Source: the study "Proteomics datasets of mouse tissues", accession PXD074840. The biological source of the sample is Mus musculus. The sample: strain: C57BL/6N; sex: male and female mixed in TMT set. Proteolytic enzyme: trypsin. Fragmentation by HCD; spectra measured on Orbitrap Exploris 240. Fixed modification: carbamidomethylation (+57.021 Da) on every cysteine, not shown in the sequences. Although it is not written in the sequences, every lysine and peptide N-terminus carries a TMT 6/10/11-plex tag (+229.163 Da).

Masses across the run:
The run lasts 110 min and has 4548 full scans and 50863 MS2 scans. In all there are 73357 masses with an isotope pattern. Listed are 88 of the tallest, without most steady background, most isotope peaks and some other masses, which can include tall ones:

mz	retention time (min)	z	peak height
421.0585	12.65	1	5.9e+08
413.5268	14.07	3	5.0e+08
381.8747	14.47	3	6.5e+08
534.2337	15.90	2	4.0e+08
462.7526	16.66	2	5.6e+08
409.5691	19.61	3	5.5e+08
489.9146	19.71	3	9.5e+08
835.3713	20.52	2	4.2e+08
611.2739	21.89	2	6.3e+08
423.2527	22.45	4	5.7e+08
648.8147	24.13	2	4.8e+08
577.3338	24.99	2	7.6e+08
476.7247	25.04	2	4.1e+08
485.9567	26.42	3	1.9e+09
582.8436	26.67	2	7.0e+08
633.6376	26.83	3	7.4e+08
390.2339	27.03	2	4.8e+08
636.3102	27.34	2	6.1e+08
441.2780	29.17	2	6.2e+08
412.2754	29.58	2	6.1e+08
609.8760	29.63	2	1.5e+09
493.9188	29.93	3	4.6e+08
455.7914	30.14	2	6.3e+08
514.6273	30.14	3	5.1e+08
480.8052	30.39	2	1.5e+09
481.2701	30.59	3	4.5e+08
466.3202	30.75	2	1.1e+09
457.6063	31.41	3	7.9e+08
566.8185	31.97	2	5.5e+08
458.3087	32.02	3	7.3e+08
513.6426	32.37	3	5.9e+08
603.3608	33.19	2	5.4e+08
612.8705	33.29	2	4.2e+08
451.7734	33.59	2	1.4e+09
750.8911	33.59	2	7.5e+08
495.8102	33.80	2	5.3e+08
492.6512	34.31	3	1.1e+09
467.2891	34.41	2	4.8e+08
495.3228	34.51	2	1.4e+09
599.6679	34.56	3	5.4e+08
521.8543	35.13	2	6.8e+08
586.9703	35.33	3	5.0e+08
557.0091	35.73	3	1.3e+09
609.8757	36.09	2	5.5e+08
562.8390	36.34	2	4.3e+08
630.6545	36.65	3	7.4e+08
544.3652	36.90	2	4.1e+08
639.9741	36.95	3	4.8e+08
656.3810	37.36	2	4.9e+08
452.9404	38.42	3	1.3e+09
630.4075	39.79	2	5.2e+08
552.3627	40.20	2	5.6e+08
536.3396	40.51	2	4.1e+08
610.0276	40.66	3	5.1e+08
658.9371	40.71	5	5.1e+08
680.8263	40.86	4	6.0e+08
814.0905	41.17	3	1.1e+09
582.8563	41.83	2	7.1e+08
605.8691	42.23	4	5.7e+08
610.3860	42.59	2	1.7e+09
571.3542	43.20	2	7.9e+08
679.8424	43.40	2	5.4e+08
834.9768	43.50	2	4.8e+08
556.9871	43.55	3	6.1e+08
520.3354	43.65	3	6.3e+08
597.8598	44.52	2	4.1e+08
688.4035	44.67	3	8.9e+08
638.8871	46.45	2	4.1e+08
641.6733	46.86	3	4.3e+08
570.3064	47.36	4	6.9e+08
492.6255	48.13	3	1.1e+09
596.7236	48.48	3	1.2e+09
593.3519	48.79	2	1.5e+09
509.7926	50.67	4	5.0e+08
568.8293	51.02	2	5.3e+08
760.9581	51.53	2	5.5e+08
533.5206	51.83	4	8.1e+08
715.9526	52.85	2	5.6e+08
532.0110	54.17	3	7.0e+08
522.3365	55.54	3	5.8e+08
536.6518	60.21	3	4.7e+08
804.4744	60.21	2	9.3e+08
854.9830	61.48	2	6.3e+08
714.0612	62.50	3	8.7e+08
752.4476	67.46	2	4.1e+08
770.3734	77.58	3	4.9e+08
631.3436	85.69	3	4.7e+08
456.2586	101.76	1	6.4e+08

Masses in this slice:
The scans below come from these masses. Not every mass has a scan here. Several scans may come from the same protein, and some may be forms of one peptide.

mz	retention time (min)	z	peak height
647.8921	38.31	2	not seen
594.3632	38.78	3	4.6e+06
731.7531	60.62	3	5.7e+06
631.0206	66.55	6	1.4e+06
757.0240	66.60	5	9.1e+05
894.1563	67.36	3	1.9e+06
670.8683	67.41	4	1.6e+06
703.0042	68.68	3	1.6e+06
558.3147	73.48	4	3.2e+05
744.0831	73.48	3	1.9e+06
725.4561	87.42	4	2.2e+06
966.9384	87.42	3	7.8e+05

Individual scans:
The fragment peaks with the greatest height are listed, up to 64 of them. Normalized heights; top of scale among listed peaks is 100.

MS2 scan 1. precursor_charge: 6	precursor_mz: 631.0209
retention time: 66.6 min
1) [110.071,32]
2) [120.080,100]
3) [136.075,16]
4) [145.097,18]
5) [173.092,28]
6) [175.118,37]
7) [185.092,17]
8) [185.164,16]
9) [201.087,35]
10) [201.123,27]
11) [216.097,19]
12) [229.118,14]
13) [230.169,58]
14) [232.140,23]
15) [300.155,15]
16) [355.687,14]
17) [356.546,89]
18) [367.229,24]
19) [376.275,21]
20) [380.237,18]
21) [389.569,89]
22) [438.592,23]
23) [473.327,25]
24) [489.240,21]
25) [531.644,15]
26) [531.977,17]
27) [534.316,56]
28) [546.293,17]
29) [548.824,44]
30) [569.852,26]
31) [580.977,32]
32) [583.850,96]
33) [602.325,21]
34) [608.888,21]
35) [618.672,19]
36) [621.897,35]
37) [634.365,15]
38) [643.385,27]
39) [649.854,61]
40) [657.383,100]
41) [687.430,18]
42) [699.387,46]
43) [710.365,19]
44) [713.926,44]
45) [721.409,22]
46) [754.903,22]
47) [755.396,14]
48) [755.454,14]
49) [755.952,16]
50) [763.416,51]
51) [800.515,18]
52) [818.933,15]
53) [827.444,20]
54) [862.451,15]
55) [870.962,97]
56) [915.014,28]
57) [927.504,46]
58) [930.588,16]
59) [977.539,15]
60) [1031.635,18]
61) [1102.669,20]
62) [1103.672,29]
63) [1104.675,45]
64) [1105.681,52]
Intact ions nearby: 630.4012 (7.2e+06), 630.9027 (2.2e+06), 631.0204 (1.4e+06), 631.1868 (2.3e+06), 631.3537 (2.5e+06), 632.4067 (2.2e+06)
Potential peptides:
* HIDDKVFLTTAEVISQQVSDKHLQEGR (0.99)
From: NADP-dependent malic enzyme (Me1, P06801)
Assigned peaks: 175.118: y1 +R | 232.140: y2 +G | 489.240: y4 +QE | 602.325: y5 +L | 548.824: y7 2+ +KH | 649.854: y9 2+ +SD | 699.387: y10 2+ +V | 763.416: y11 2+ +Q | 827.444: y12 2+ +Q | 870.962: y13 2+ +S | 580.977: y13 3+ | 927.504: y14 2+ +I | 618.672: y14 3+ | 367.229: b1 +H | 710.365: b4 +IDD | 355.687: b4 2+ | 534.316: b5 2+ +K | 356.546: b5 3+ | 583.850: b6 2+ +V | 389.569: b6 3+ | 657.383: b7 2+ +F | 438.592: b7 3+ | 713.926: b8 2+ +L | 915.014: b12 2+ | 754.903: y11-NH3 2+ | 818.933: y12-NH3 2+ | 862.451: y13-NH3 2+ | 145.097: int. TA-CO | 173.092: int. TA | 201.087: int. AE | 201.123: int. IS | 216.097: int. SQ | 229.118: int. ID | 300.155: int. AEV | 110.071: immonium H | 120.080: immonium F | 230.169: whole tag

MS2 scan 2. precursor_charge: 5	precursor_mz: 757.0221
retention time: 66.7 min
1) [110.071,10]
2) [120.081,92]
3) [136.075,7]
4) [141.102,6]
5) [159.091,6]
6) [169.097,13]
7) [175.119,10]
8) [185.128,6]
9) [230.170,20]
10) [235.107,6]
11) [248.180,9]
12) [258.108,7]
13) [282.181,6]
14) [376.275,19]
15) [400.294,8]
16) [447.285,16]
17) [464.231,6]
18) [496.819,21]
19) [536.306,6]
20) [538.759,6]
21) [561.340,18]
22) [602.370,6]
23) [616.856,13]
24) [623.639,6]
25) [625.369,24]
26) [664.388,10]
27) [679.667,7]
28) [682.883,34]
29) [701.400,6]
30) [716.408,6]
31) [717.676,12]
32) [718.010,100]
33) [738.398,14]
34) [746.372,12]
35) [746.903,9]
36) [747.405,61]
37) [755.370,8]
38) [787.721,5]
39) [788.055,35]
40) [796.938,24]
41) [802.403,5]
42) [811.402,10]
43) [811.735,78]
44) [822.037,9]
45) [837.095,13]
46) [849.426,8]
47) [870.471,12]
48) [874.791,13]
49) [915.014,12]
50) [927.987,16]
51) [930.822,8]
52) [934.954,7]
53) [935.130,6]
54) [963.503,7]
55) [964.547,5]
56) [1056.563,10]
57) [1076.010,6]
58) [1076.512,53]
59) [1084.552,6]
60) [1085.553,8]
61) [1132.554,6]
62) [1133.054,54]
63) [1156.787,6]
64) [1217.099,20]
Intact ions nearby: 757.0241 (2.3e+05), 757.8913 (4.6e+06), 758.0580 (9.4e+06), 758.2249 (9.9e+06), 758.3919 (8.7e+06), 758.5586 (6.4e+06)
Potential peptides:
* HIDDKVFLTTAEVISQQVSDKHLQEGR (0.60)
From: NADP-dependent malic enzyme (Me1, P06801), if the peptide is right
Assigned peaks: 175.119: y1 +R | 915.014: b12 2+ | 964.547: b13 2+ +V | 110.071: immonium H | 120.081: immonium F | 230.170: whole tag

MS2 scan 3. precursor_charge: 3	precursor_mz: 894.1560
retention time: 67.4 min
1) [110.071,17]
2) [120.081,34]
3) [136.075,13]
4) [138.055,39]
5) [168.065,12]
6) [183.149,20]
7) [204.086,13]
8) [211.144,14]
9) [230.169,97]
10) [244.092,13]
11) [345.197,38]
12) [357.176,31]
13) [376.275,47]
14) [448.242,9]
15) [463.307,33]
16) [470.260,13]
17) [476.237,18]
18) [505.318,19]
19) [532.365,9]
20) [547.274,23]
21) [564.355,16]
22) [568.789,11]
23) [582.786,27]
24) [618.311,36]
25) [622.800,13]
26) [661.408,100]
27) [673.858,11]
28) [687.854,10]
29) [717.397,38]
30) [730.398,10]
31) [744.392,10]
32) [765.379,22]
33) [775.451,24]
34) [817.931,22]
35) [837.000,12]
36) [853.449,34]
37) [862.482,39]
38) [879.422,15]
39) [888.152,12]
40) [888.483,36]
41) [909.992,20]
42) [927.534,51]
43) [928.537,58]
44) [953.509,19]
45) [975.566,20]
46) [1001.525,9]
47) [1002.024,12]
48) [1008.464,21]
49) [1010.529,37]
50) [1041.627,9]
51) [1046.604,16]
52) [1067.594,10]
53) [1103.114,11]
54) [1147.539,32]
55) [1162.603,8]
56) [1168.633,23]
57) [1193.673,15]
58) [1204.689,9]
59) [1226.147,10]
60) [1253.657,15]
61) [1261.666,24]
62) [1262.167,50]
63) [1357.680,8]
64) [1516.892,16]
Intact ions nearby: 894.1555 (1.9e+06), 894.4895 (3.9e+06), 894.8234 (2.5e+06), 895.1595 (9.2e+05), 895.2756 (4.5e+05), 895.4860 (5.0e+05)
Potential peptides:
* DMAAFNERPIIFALSNPTSK (0.99)
From: NADP-dependent malic enzyme (Me1, P06801)
Assigned peaks: 376.275: y1 +K | 463.307: y2 +S | 564.355: y3 +T | 661.408: y4 +P | 775.451: y5 +N | 862.482: y6 +S | 975.566: y7 +L | 1046.604: y8 +A | 1193.673: y9 +F | 1516.892: y12 +PII | 837.000: y13 2+ +R | 1067.594: y17 2+ | 1103.114: y18 2+ +A | 1168.633: y19 2+ +M | 345.197: b1 +D | 476.237: b2 +M | 547.274: b3 +A | 618.311: b4 +A | 765.379: b5 +F | 879.422: b6 +N | 1008.464: b7 +E | 582.786: b8 2+ +R | 687.854: b10 2+ +PI | 744.392: b11 2+ +I | 817.931: b12 2+ +F | 853.449: b13 2+ +A | 909.992: b14 2+ +L | 953.509: b15 2+ +S | 1010.529: b16 2+ +N | 1147.539: b8-NH3 | 622.800: b9-NH3 2+ | 1357.680: b10-NH3 | 1001.525: b16-H2O 2+ | 1002.024: b16-NH3 2+ | 448.242: a2 | 888.152: parent-H2O 3+ | 888.483: parent-NH3 3+ | 183.149: int. PI-CO | 211.144: int. PI | 244.092: int. NE | 120.081: immonium F | 230.169: whole tag

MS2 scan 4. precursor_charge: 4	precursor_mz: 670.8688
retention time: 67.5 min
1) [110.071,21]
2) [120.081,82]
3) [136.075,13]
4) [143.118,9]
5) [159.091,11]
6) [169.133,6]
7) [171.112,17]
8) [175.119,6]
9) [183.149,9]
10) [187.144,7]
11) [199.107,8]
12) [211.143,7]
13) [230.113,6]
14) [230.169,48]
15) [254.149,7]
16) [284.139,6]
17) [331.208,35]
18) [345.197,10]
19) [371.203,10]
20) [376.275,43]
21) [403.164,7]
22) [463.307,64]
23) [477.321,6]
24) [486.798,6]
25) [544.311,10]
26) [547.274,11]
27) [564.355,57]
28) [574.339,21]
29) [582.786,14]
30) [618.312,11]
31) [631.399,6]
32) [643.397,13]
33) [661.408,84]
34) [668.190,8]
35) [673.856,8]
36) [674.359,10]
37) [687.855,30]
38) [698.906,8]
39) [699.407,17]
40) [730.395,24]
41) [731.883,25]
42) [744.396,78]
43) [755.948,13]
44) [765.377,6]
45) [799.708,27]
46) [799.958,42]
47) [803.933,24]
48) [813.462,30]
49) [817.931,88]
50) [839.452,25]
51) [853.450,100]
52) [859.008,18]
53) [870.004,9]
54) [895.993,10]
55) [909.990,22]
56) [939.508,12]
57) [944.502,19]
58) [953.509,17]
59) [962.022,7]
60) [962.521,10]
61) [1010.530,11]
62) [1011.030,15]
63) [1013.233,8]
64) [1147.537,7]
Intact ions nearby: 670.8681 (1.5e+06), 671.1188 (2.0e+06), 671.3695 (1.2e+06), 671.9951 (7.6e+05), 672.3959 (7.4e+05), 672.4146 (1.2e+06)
Same neutral mass as scan 3, in a different charge state and at about the same time. Recurring here: scan 3's b13 2+, b14 2+, b15 2+, b16 2+, y1, y2, y3 and y4.
Potential peptides:
* DMAAFNERPIIFALSNPTSK (0.99)
From: NADP-dependent malic enzyme (Me1, P06801)
Assigned peaks: 376.275: y1 +K | 463.307: y2 +S | 564.355: y3 +T | 661.408: y4 +P | 331.208: y4 2+ | 345.197: b1 +D | 547.274: b3 +MA | 618.312: b4 +A | 765.377: b5 +F | 582.786: b8 2+ +NER | 687.855: b10 2+ +PI | 744.396: b11 2+ +I | 817.931: b12 2+ +F | 853.450: b13 2+ +A | 909.990: b14 2+ +L | 953.509: b15 2+ +S | 1010.530: b16 2+ +N | 643.397: y4-H2O | 1147.537: b8-NH3 | 944.502: b15-H2O 2+ | 171.112: int. PT-CO | 183.149: int. PI-CO | 199.107: int. PT | 211.143: int. PI | 120.081: immonium F | 230.169: whole tag | 1011.030: b16 2+ isotope

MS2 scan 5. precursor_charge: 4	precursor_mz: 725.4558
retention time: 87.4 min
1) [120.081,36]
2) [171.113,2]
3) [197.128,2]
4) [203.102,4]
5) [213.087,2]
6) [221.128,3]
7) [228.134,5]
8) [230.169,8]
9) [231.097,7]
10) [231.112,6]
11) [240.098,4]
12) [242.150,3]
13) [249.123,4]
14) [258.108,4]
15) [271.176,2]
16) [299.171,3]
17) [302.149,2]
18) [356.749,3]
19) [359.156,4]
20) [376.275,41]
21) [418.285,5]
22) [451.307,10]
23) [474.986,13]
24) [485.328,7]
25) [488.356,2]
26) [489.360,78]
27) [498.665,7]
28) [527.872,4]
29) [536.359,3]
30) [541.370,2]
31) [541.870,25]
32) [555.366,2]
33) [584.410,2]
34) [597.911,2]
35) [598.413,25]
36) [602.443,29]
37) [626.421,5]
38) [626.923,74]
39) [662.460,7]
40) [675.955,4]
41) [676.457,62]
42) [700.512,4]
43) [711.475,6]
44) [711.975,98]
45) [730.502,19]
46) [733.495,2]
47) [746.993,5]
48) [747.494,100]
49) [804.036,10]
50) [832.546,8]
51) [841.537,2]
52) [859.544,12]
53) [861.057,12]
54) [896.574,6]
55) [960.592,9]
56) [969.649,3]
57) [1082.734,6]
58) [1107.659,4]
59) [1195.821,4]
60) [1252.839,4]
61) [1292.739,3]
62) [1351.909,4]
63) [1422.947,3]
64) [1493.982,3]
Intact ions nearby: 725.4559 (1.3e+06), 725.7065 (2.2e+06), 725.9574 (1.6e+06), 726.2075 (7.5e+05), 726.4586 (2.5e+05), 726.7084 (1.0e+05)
Potential peptides:
* IKPTALIGVAAIGGAFTEQILK (0.99)
From: NADP-dependent malic enzyme (Me1, P06801)
Assigned peaks: 376.275: y1 +K | 489.360: y2 +L | 602.443: y3 +I | 730.502: y4 +Q | 859.544: y5 +E | 960.592: y6 +T | 1107.659: y7 +F | 1292.739: y10 +GGA | 700.512: b2 +IK | 969.649: b5 +PTA | 485.328: b5 2+ | 1082.734: b6 +L | 541.870: b6 2+ | 1195.821: b7 +I | 598.413: b7 2+ | 1252.839: b8 +G | 626.923: b8 2+ | 1351.909: b9 +V | 676.457: b9 2+ | 1422.947: b10 +A | 711.975: b10 2+ | 1493.982: b11 +A | 747.494: b11 2+ | 804.036: b12 2+ +I | 832.546: b13 2+ +G | 861.057: b14 2+ +G | 896.574: b15 2+ +A | 841.537: y5-H2O | 171.113: int. IG | 203.102: int. TE-CO | 213.087: int. TE-H2O | 221.128: int. FT-CO | 228.134: int. GVA | 231.097: int. TE | 231.112: int. FT-H2O | 240.098: int. EQ-H2O | 242.150: int. QI | 249.123: int. FT | 258.108: int. EQ | 299.171: int. GVAA | 359.156: int. TEQ | 120.081: immonium F | 230.169: whole tag

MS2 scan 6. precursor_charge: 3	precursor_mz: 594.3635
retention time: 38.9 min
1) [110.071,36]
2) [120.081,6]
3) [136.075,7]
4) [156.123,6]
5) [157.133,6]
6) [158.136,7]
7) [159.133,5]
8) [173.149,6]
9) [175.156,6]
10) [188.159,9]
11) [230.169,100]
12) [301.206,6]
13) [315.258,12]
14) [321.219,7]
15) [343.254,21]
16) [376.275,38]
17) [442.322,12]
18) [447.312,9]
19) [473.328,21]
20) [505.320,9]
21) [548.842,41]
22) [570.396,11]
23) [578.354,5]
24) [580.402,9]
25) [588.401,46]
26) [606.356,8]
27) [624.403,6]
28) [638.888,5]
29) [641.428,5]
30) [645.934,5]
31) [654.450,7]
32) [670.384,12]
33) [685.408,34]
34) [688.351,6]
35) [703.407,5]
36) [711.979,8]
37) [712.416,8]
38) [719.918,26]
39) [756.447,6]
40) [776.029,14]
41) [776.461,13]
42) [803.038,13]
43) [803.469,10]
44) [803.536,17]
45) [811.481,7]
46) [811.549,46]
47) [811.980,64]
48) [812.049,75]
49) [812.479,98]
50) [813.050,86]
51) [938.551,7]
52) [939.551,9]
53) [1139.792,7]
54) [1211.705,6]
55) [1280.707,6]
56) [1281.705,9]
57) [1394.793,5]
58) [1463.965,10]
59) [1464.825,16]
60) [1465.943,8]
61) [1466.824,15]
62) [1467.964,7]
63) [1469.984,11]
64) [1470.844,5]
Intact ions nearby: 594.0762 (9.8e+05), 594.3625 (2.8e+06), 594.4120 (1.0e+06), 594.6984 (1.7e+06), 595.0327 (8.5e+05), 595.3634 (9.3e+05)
Potential peptides:
* IVQDAYKEK (0.99)
From: NADP-dependent malic enzyme (Me1, P06801)
Assigned peaks: 376.275: y1 +K | 505.320: y2 +E | 548.842: y5 2+ +AYK | 1211.705: y6 +D | 606.356: y6 2+ | 670.384: y7 2+ +Q | 719.918: y8 2+ +V | 343.254: b1 +I | 442.322: b2 +V | 685.408: b4 +QD | 756.447: b5 +A | 638.888: b7 2+ +YK | 703.407: b8 2+ +E | 315.258: a1 | 136.075: immonium Y | 230.169: whole tag

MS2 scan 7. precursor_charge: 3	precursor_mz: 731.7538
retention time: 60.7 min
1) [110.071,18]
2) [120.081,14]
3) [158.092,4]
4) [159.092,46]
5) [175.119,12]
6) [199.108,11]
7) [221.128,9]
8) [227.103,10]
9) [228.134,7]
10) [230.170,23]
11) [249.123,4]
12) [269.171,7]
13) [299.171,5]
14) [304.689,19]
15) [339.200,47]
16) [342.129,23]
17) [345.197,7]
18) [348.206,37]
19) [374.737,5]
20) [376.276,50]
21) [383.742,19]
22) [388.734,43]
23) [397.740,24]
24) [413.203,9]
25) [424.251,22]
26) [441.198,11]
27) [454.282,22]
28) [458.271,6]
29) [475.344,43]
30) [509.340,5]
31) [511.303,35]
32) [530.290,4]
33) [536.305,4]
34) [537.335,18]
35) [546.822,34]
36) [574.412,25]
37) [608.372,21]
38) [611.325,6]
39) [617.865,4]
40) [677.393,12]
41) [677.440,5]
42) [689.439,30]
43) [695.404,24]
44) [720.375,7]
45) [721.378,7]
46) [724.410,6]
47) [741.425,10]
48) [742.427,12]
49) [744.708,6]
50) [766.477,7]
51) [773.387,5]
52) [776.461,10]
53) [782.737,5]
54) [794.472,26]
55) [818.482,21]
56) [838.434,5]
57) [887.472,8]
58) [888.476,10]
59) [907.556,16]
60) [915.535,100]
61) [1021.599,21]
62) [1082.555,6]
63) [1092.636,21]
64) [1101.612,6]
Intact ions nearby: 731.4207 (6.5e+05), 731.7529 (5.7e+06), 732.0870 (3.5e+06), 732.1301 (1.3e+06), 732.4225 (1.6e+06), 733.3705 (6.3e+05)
Potential peptides:
* GHIASVLNAWPEDVVK (0.99)
From: NADP-dependent malic enzyme (Me1, P06801)
Assigned peaks: 376.276: y1 +K | 475.344: y2 +V | 574.412: y3 +V | 689.439: y4 +D | 818.482: y5 +E | 915.535: y6 +P | 458.271: y6 2+ | 1101.612: y7 +W | 424.251: b2 +GH | 537.335: b3 +I | 269.171: b3 2+ | 608.372: b4 +A | 304.689: b4 2+ | 695.404: b5 +S | 348.206: b5 2+ | 794.472: b6 +V | 397.740: b6 2+ | 907.556: b7 +L | 454.282: b7 2+ | 1021.599: b8 +N | 511.303: b8 2+ | 1092.636: b9 +A | 546.822: b9 2+ | 677.393: b5-H2O | 339.200: b5-H2O 2+ | 776.461: b6-H2O | 388.734: b6-H2O 2+ | 509.340: a3 | 766.477: a6 | 199.108: int. PE-CO | 227.103: int. PE | 228.134: int. LN | 299.171: int. LNA | 342.129: int. PED | 441.198: int. PEDV | 110.071: immonium H | 159.092: immonium W | 230.170: whole tag

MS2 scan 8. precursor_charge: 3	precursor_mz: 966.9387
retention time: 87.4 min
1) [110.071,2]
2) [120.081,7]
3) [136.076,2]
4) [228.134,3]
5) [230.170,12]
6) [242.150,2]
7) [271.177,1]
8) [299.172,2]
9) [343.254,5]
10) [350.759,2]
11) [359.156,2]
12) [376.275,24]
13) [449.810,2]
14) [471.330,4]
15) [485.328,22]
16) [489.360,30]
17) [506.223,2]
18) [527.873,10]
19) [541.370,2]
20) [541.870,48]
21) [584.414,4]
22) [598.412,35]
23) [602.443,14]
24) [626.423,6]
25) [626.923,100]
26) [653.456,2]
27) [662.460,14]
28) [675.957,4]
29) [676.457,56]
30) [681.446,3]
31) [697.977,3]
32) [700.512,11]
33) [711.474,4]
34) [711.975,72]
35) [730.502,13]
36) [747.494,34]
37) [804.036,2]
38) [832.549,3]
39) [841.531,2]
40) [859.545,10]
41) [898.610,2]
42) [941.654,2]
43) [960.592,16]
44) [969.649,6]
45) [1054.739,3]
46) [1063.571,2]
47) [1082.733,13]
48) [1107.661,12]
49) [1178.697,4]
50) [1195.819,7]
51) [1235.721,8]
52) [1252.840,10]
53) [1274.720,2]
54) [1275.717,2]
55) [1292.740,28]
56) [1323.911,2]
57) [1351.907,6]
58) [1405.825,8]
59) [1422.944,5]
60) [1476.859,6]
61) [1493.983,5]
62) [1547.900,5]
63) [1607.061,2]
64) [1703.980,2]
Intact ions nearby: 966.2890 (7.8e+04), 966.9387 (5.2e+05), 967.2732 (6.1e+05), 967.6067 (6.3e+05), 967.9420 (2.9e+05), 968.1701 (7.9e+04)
Same neutral mass as scan 5, at another charge and at about the same time. Recurring here: scan 5's y1, y2, y3, y4, y5, y6, y7 and y10.
Potential peptides:
* IKPTALIGVAAIGGAFTEQILK (0.99)
From: NADP-dependent malic enzyme (Me1, P06801)
Assigned peaks: 376.275: y1 +K | 489.360: y2 +L | 602.443: y3 +I | 730.502: y4 +Q | 859.545: y5 +E | 960.592: y6 +T | 1107.661: y7 +F | 1178.697: y8 +A | 1235.721: y9 +G | 1292.740: y10 +G | 1405.825: y11 +I | 1476.859: y12 +A | 1547.900: y13 +A | 1703.980: y15 +GV | 343.254: b1 +I | 700.512: b2 +K | 350.759: b2 2+ | 898.610: b4 +PT | 449.810: b4 2+ | 969.649: b5 +A | 485.328: b5 2+ | 1082.733: b6 +L | 541.870: b6 2+ | 1195.819: b7 +I | 598.412: b7 2+ | 1252.840: b8 +G | 626.923: b8 2+ | 1351.907: b9 +V | 676.457: b9 2+ | 1422.944: b10 +A | 711.975: b10 2+ | 1493.983: b11 +A | 747.494: b11 2+ | 1607.061: b12 +I | 804.036: b12 2+ | 832.549: b13 2+ +G | 841.531: y5-H2O | 1274.720: y10-H2O | 1275.717: y10-NH3 | 941.654: a5 | 1054.739: a6 | 1323.911: a9 | 228.134: int. GVA | 242.150: int. QI | 299.172: int. GVAA | 359.156: int. TEQ | 506.223: int. FTEQ | 120.081: immonium F | 230.170: whole tag

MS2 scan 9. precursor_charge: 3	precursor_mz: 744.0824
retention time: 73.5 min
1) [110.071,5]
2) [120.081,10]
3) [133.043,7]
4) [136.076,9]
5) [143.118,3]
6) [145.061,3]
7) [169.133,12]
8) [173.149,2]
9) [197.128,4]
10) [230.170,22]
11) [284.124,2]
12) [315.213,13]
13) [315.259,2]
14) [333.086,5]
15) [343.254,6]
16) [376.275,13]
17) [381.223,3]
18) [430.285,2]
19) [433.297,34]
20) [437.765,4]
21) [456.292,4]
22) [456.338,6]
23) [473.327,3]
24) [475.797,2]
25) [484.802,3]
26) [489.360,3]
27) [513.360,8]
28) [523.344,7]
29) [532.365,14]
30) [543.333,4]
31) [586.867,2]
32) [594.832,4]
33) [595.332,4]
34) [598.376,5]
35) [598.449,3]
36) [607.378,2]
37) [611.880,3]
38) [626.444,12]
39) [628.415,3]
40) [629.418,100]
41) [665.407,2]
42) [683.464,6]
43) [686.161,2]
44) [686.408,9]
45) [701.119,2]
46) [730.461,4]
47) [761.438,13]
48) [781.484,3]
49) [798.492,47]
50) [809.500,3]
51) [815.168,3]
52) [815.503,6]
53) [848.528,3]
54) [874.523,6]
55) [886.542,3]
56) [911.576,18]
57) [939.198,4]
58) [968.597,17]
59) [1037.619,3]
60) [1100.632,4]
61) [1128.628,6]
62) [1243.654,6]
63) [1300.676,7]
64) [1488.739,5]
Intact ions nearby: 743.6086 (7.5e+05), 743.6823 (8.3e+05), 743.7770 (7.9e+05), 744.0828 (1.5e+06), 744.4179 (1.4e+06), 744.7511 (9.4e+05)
Potential peptides:
* ILGLGDLGCN[Deamidated]GMGIPVGK (0.99)
From: NADP-dependent malic enzyme (Me1, P06801)
Assigned peaks: 376.275: y1 +K | 433.297: y2 +G | 532.365: y3 +V | 629.418: y4 +P | 315.213: y4 2+ | 343.254: b1 +I | 456.338: b2 +L | 513.360: b3 +G | 626.444: b4 +L | 683.464: b5 +G | 798.492: b6 +D | 911.576: b7 +L | 968.597: b8 +G | 1128.628: b9 +C | 1243.654: b10 +N[Deamidated] | 1300.676: b11 +G | 1488.739: b13 +MG | 315.259: a1 | 598.449: a4 | 1100.632: a9 | 169.133: int. PV-CO | 197.128: int. PV | 333.086: int. GCN[Deamidated] | 133.043: immonium C(cam) | 230.170: whole tag

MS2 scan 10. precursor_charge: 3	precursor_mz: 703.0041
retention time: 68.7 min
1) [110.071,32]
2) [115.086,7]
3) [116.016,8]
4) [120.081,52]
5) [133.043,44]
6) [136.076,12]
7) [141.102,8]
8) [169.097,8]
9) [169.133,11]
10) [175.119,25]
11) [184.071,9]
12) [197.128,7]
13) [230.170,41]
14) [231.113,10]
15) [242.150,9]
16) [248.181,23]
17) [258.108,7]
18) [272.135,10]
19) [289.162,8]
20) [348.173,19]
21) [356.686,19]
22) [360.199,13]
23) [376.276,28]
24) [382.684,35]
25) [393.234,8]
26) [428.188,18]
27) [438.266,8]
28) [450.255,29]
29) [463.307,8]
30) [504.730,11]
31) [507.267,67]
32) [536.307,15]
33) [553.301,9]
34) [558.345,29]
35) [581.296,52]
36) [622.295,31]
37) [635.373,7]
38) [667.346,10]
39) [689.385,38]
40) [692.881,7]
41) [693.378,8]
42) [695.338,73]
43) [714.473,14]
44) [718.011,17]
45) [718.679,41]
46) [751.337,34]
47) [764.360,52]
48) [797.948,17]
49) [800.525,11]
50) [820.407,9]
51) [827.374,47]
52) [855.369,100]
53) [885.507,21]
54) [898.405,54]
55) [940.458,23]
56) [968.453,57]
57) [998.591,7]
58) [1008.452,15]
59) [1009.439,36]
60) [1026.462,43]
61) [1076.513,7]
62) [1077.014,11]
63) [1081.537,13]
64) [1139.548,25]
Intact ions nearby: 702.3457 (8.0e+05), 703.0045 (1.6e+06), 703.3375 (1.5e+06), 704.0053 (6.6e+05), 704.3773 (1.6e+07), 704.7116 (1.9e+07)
Potential peptides:
* YGMNCLIQFEDFANR (0.99)
From: NADP-dependent malic enzyme (Me1, P06801)
Assigned peaks: 175.119: y1 +R | 289.162: y2 +N | 360.199: y3 +A | 507.267: y4 +F | 622.295: y5 +D | 751.337: y6 +E | 898.405: y7 +F | 1026.462: y8 +Q | 1139.548: y9 +I | 393.234: b1 +Y | 450.255: b2 +G | 581.296: b3 +M | 695.338: b4 +N | 855.369: b5 +C | 968.453: b6 +L | 1081.537: b7 +I | 272.135: y2-NH3 | 1008.452: y8-H2O | 1009.439: y8-NH3 | 504.730: y8-H2O 2+ | 553.301: a3 | 667.346: a4 | 827.374: a5 | 940.458: a6 | 242.150: int. IQ | 120.081: immonium F | 133.043: immonium C(cam) | 136.076: immonium Y | 230.170: whole tag

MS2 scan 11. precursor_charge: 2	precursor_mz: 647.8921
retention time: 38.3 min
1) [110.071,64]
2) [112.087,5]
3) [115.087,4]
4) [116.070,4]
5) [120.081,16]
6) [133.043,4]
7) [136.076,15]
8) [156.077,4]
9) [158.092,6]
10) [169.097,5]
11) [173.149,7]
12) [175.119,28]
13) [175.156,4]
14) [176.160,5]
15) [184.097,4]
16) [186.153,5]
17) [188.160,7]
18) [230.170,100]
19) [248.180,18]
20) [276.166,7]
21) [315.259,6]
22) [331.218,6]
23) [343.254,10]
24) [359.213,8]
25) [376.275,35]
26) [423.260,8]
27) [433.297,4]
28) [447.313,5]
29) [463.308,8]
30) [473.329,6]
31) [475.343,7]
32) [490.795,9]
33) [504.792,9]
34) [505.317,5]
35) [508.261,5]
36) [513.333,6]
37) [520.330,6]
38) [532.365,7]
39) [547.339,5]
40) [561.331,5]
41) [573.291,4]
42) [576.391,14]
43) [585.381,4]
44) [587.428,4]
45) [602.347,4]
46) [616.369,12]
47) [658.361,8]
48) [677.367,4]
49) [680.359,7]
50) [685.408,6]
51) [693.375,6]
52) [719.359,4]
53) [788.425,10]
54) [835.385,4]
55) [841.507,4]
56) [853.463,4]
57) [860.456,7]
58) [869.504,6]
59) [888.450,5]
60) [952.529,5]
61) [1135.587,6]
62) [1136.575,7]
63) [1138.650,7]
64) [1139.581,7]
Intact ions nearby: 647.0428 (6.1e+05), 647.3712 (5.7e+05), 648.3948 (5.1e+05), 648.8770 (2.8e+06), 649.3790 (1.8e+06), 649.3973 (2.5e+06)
Against scan 6, the neutral mass is about 486.30 Da lighter. Recurring here: scan 6's b1, b4 and y1.
Potential peptides:
* IVQDAYK (0.90)
From: NADP-dependent malic enzyme (Me1, P06801)
Assigned peaks: 376.275: y1 +K | 853.463: y5 | 952.529: y6 +V | 343.254: b1 +I | 685.408: b4 +VQD | 315.259: a1 | 136.076: immonium Y | 230.170: whole tag

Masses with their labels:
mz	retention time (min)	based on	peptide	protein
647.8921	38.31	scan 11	IVQDAYK	Me1
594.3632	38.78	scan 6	IVQDAYKEK	Me1
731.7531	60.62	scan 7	GHIASVLNAWPEDVVK	Me1
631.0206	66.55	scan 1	HIDDKVFLTTAEVISQQVSDKHLQEGR	Me1
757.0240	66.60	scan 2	HIDDKVFLTTAEVISQQVSDKHLQEGR (uncertain)	Me1, if the peptide is right
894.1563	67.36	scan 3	DMAAFNERPIIFALSNPTSK	Me1
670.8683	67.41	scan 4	DMAAFNERPIIFALSNPTSK	Me1
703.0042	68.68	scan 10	YGMNCLIQFEDFANR	Me1
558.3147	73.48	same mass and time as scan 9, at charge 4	ILGLGDLGCN[Deamidated]GMGIPVGK	Me1
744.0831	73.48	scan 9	ILGLGDLGCN[Deamidated]GMGIPVGK	Me1
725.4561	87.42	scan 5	IKPTALIGVAAIGGAFTEQILK	Me1
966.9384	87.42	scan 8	IKPTALIGVAAIGGAFTEQILK	Me1

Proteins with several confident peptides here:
- Scans 1, 3, 4, 5, 6, 7, 8, 9, 10 and 11: 8 peptides of NADP-dependent malic enzyme (Me1, P06801). These scans cover residues 131-146, 156-173, 236-250, 371-412, 472-498 and 517-525 of its 572 residues. Scan 2 may belong here too.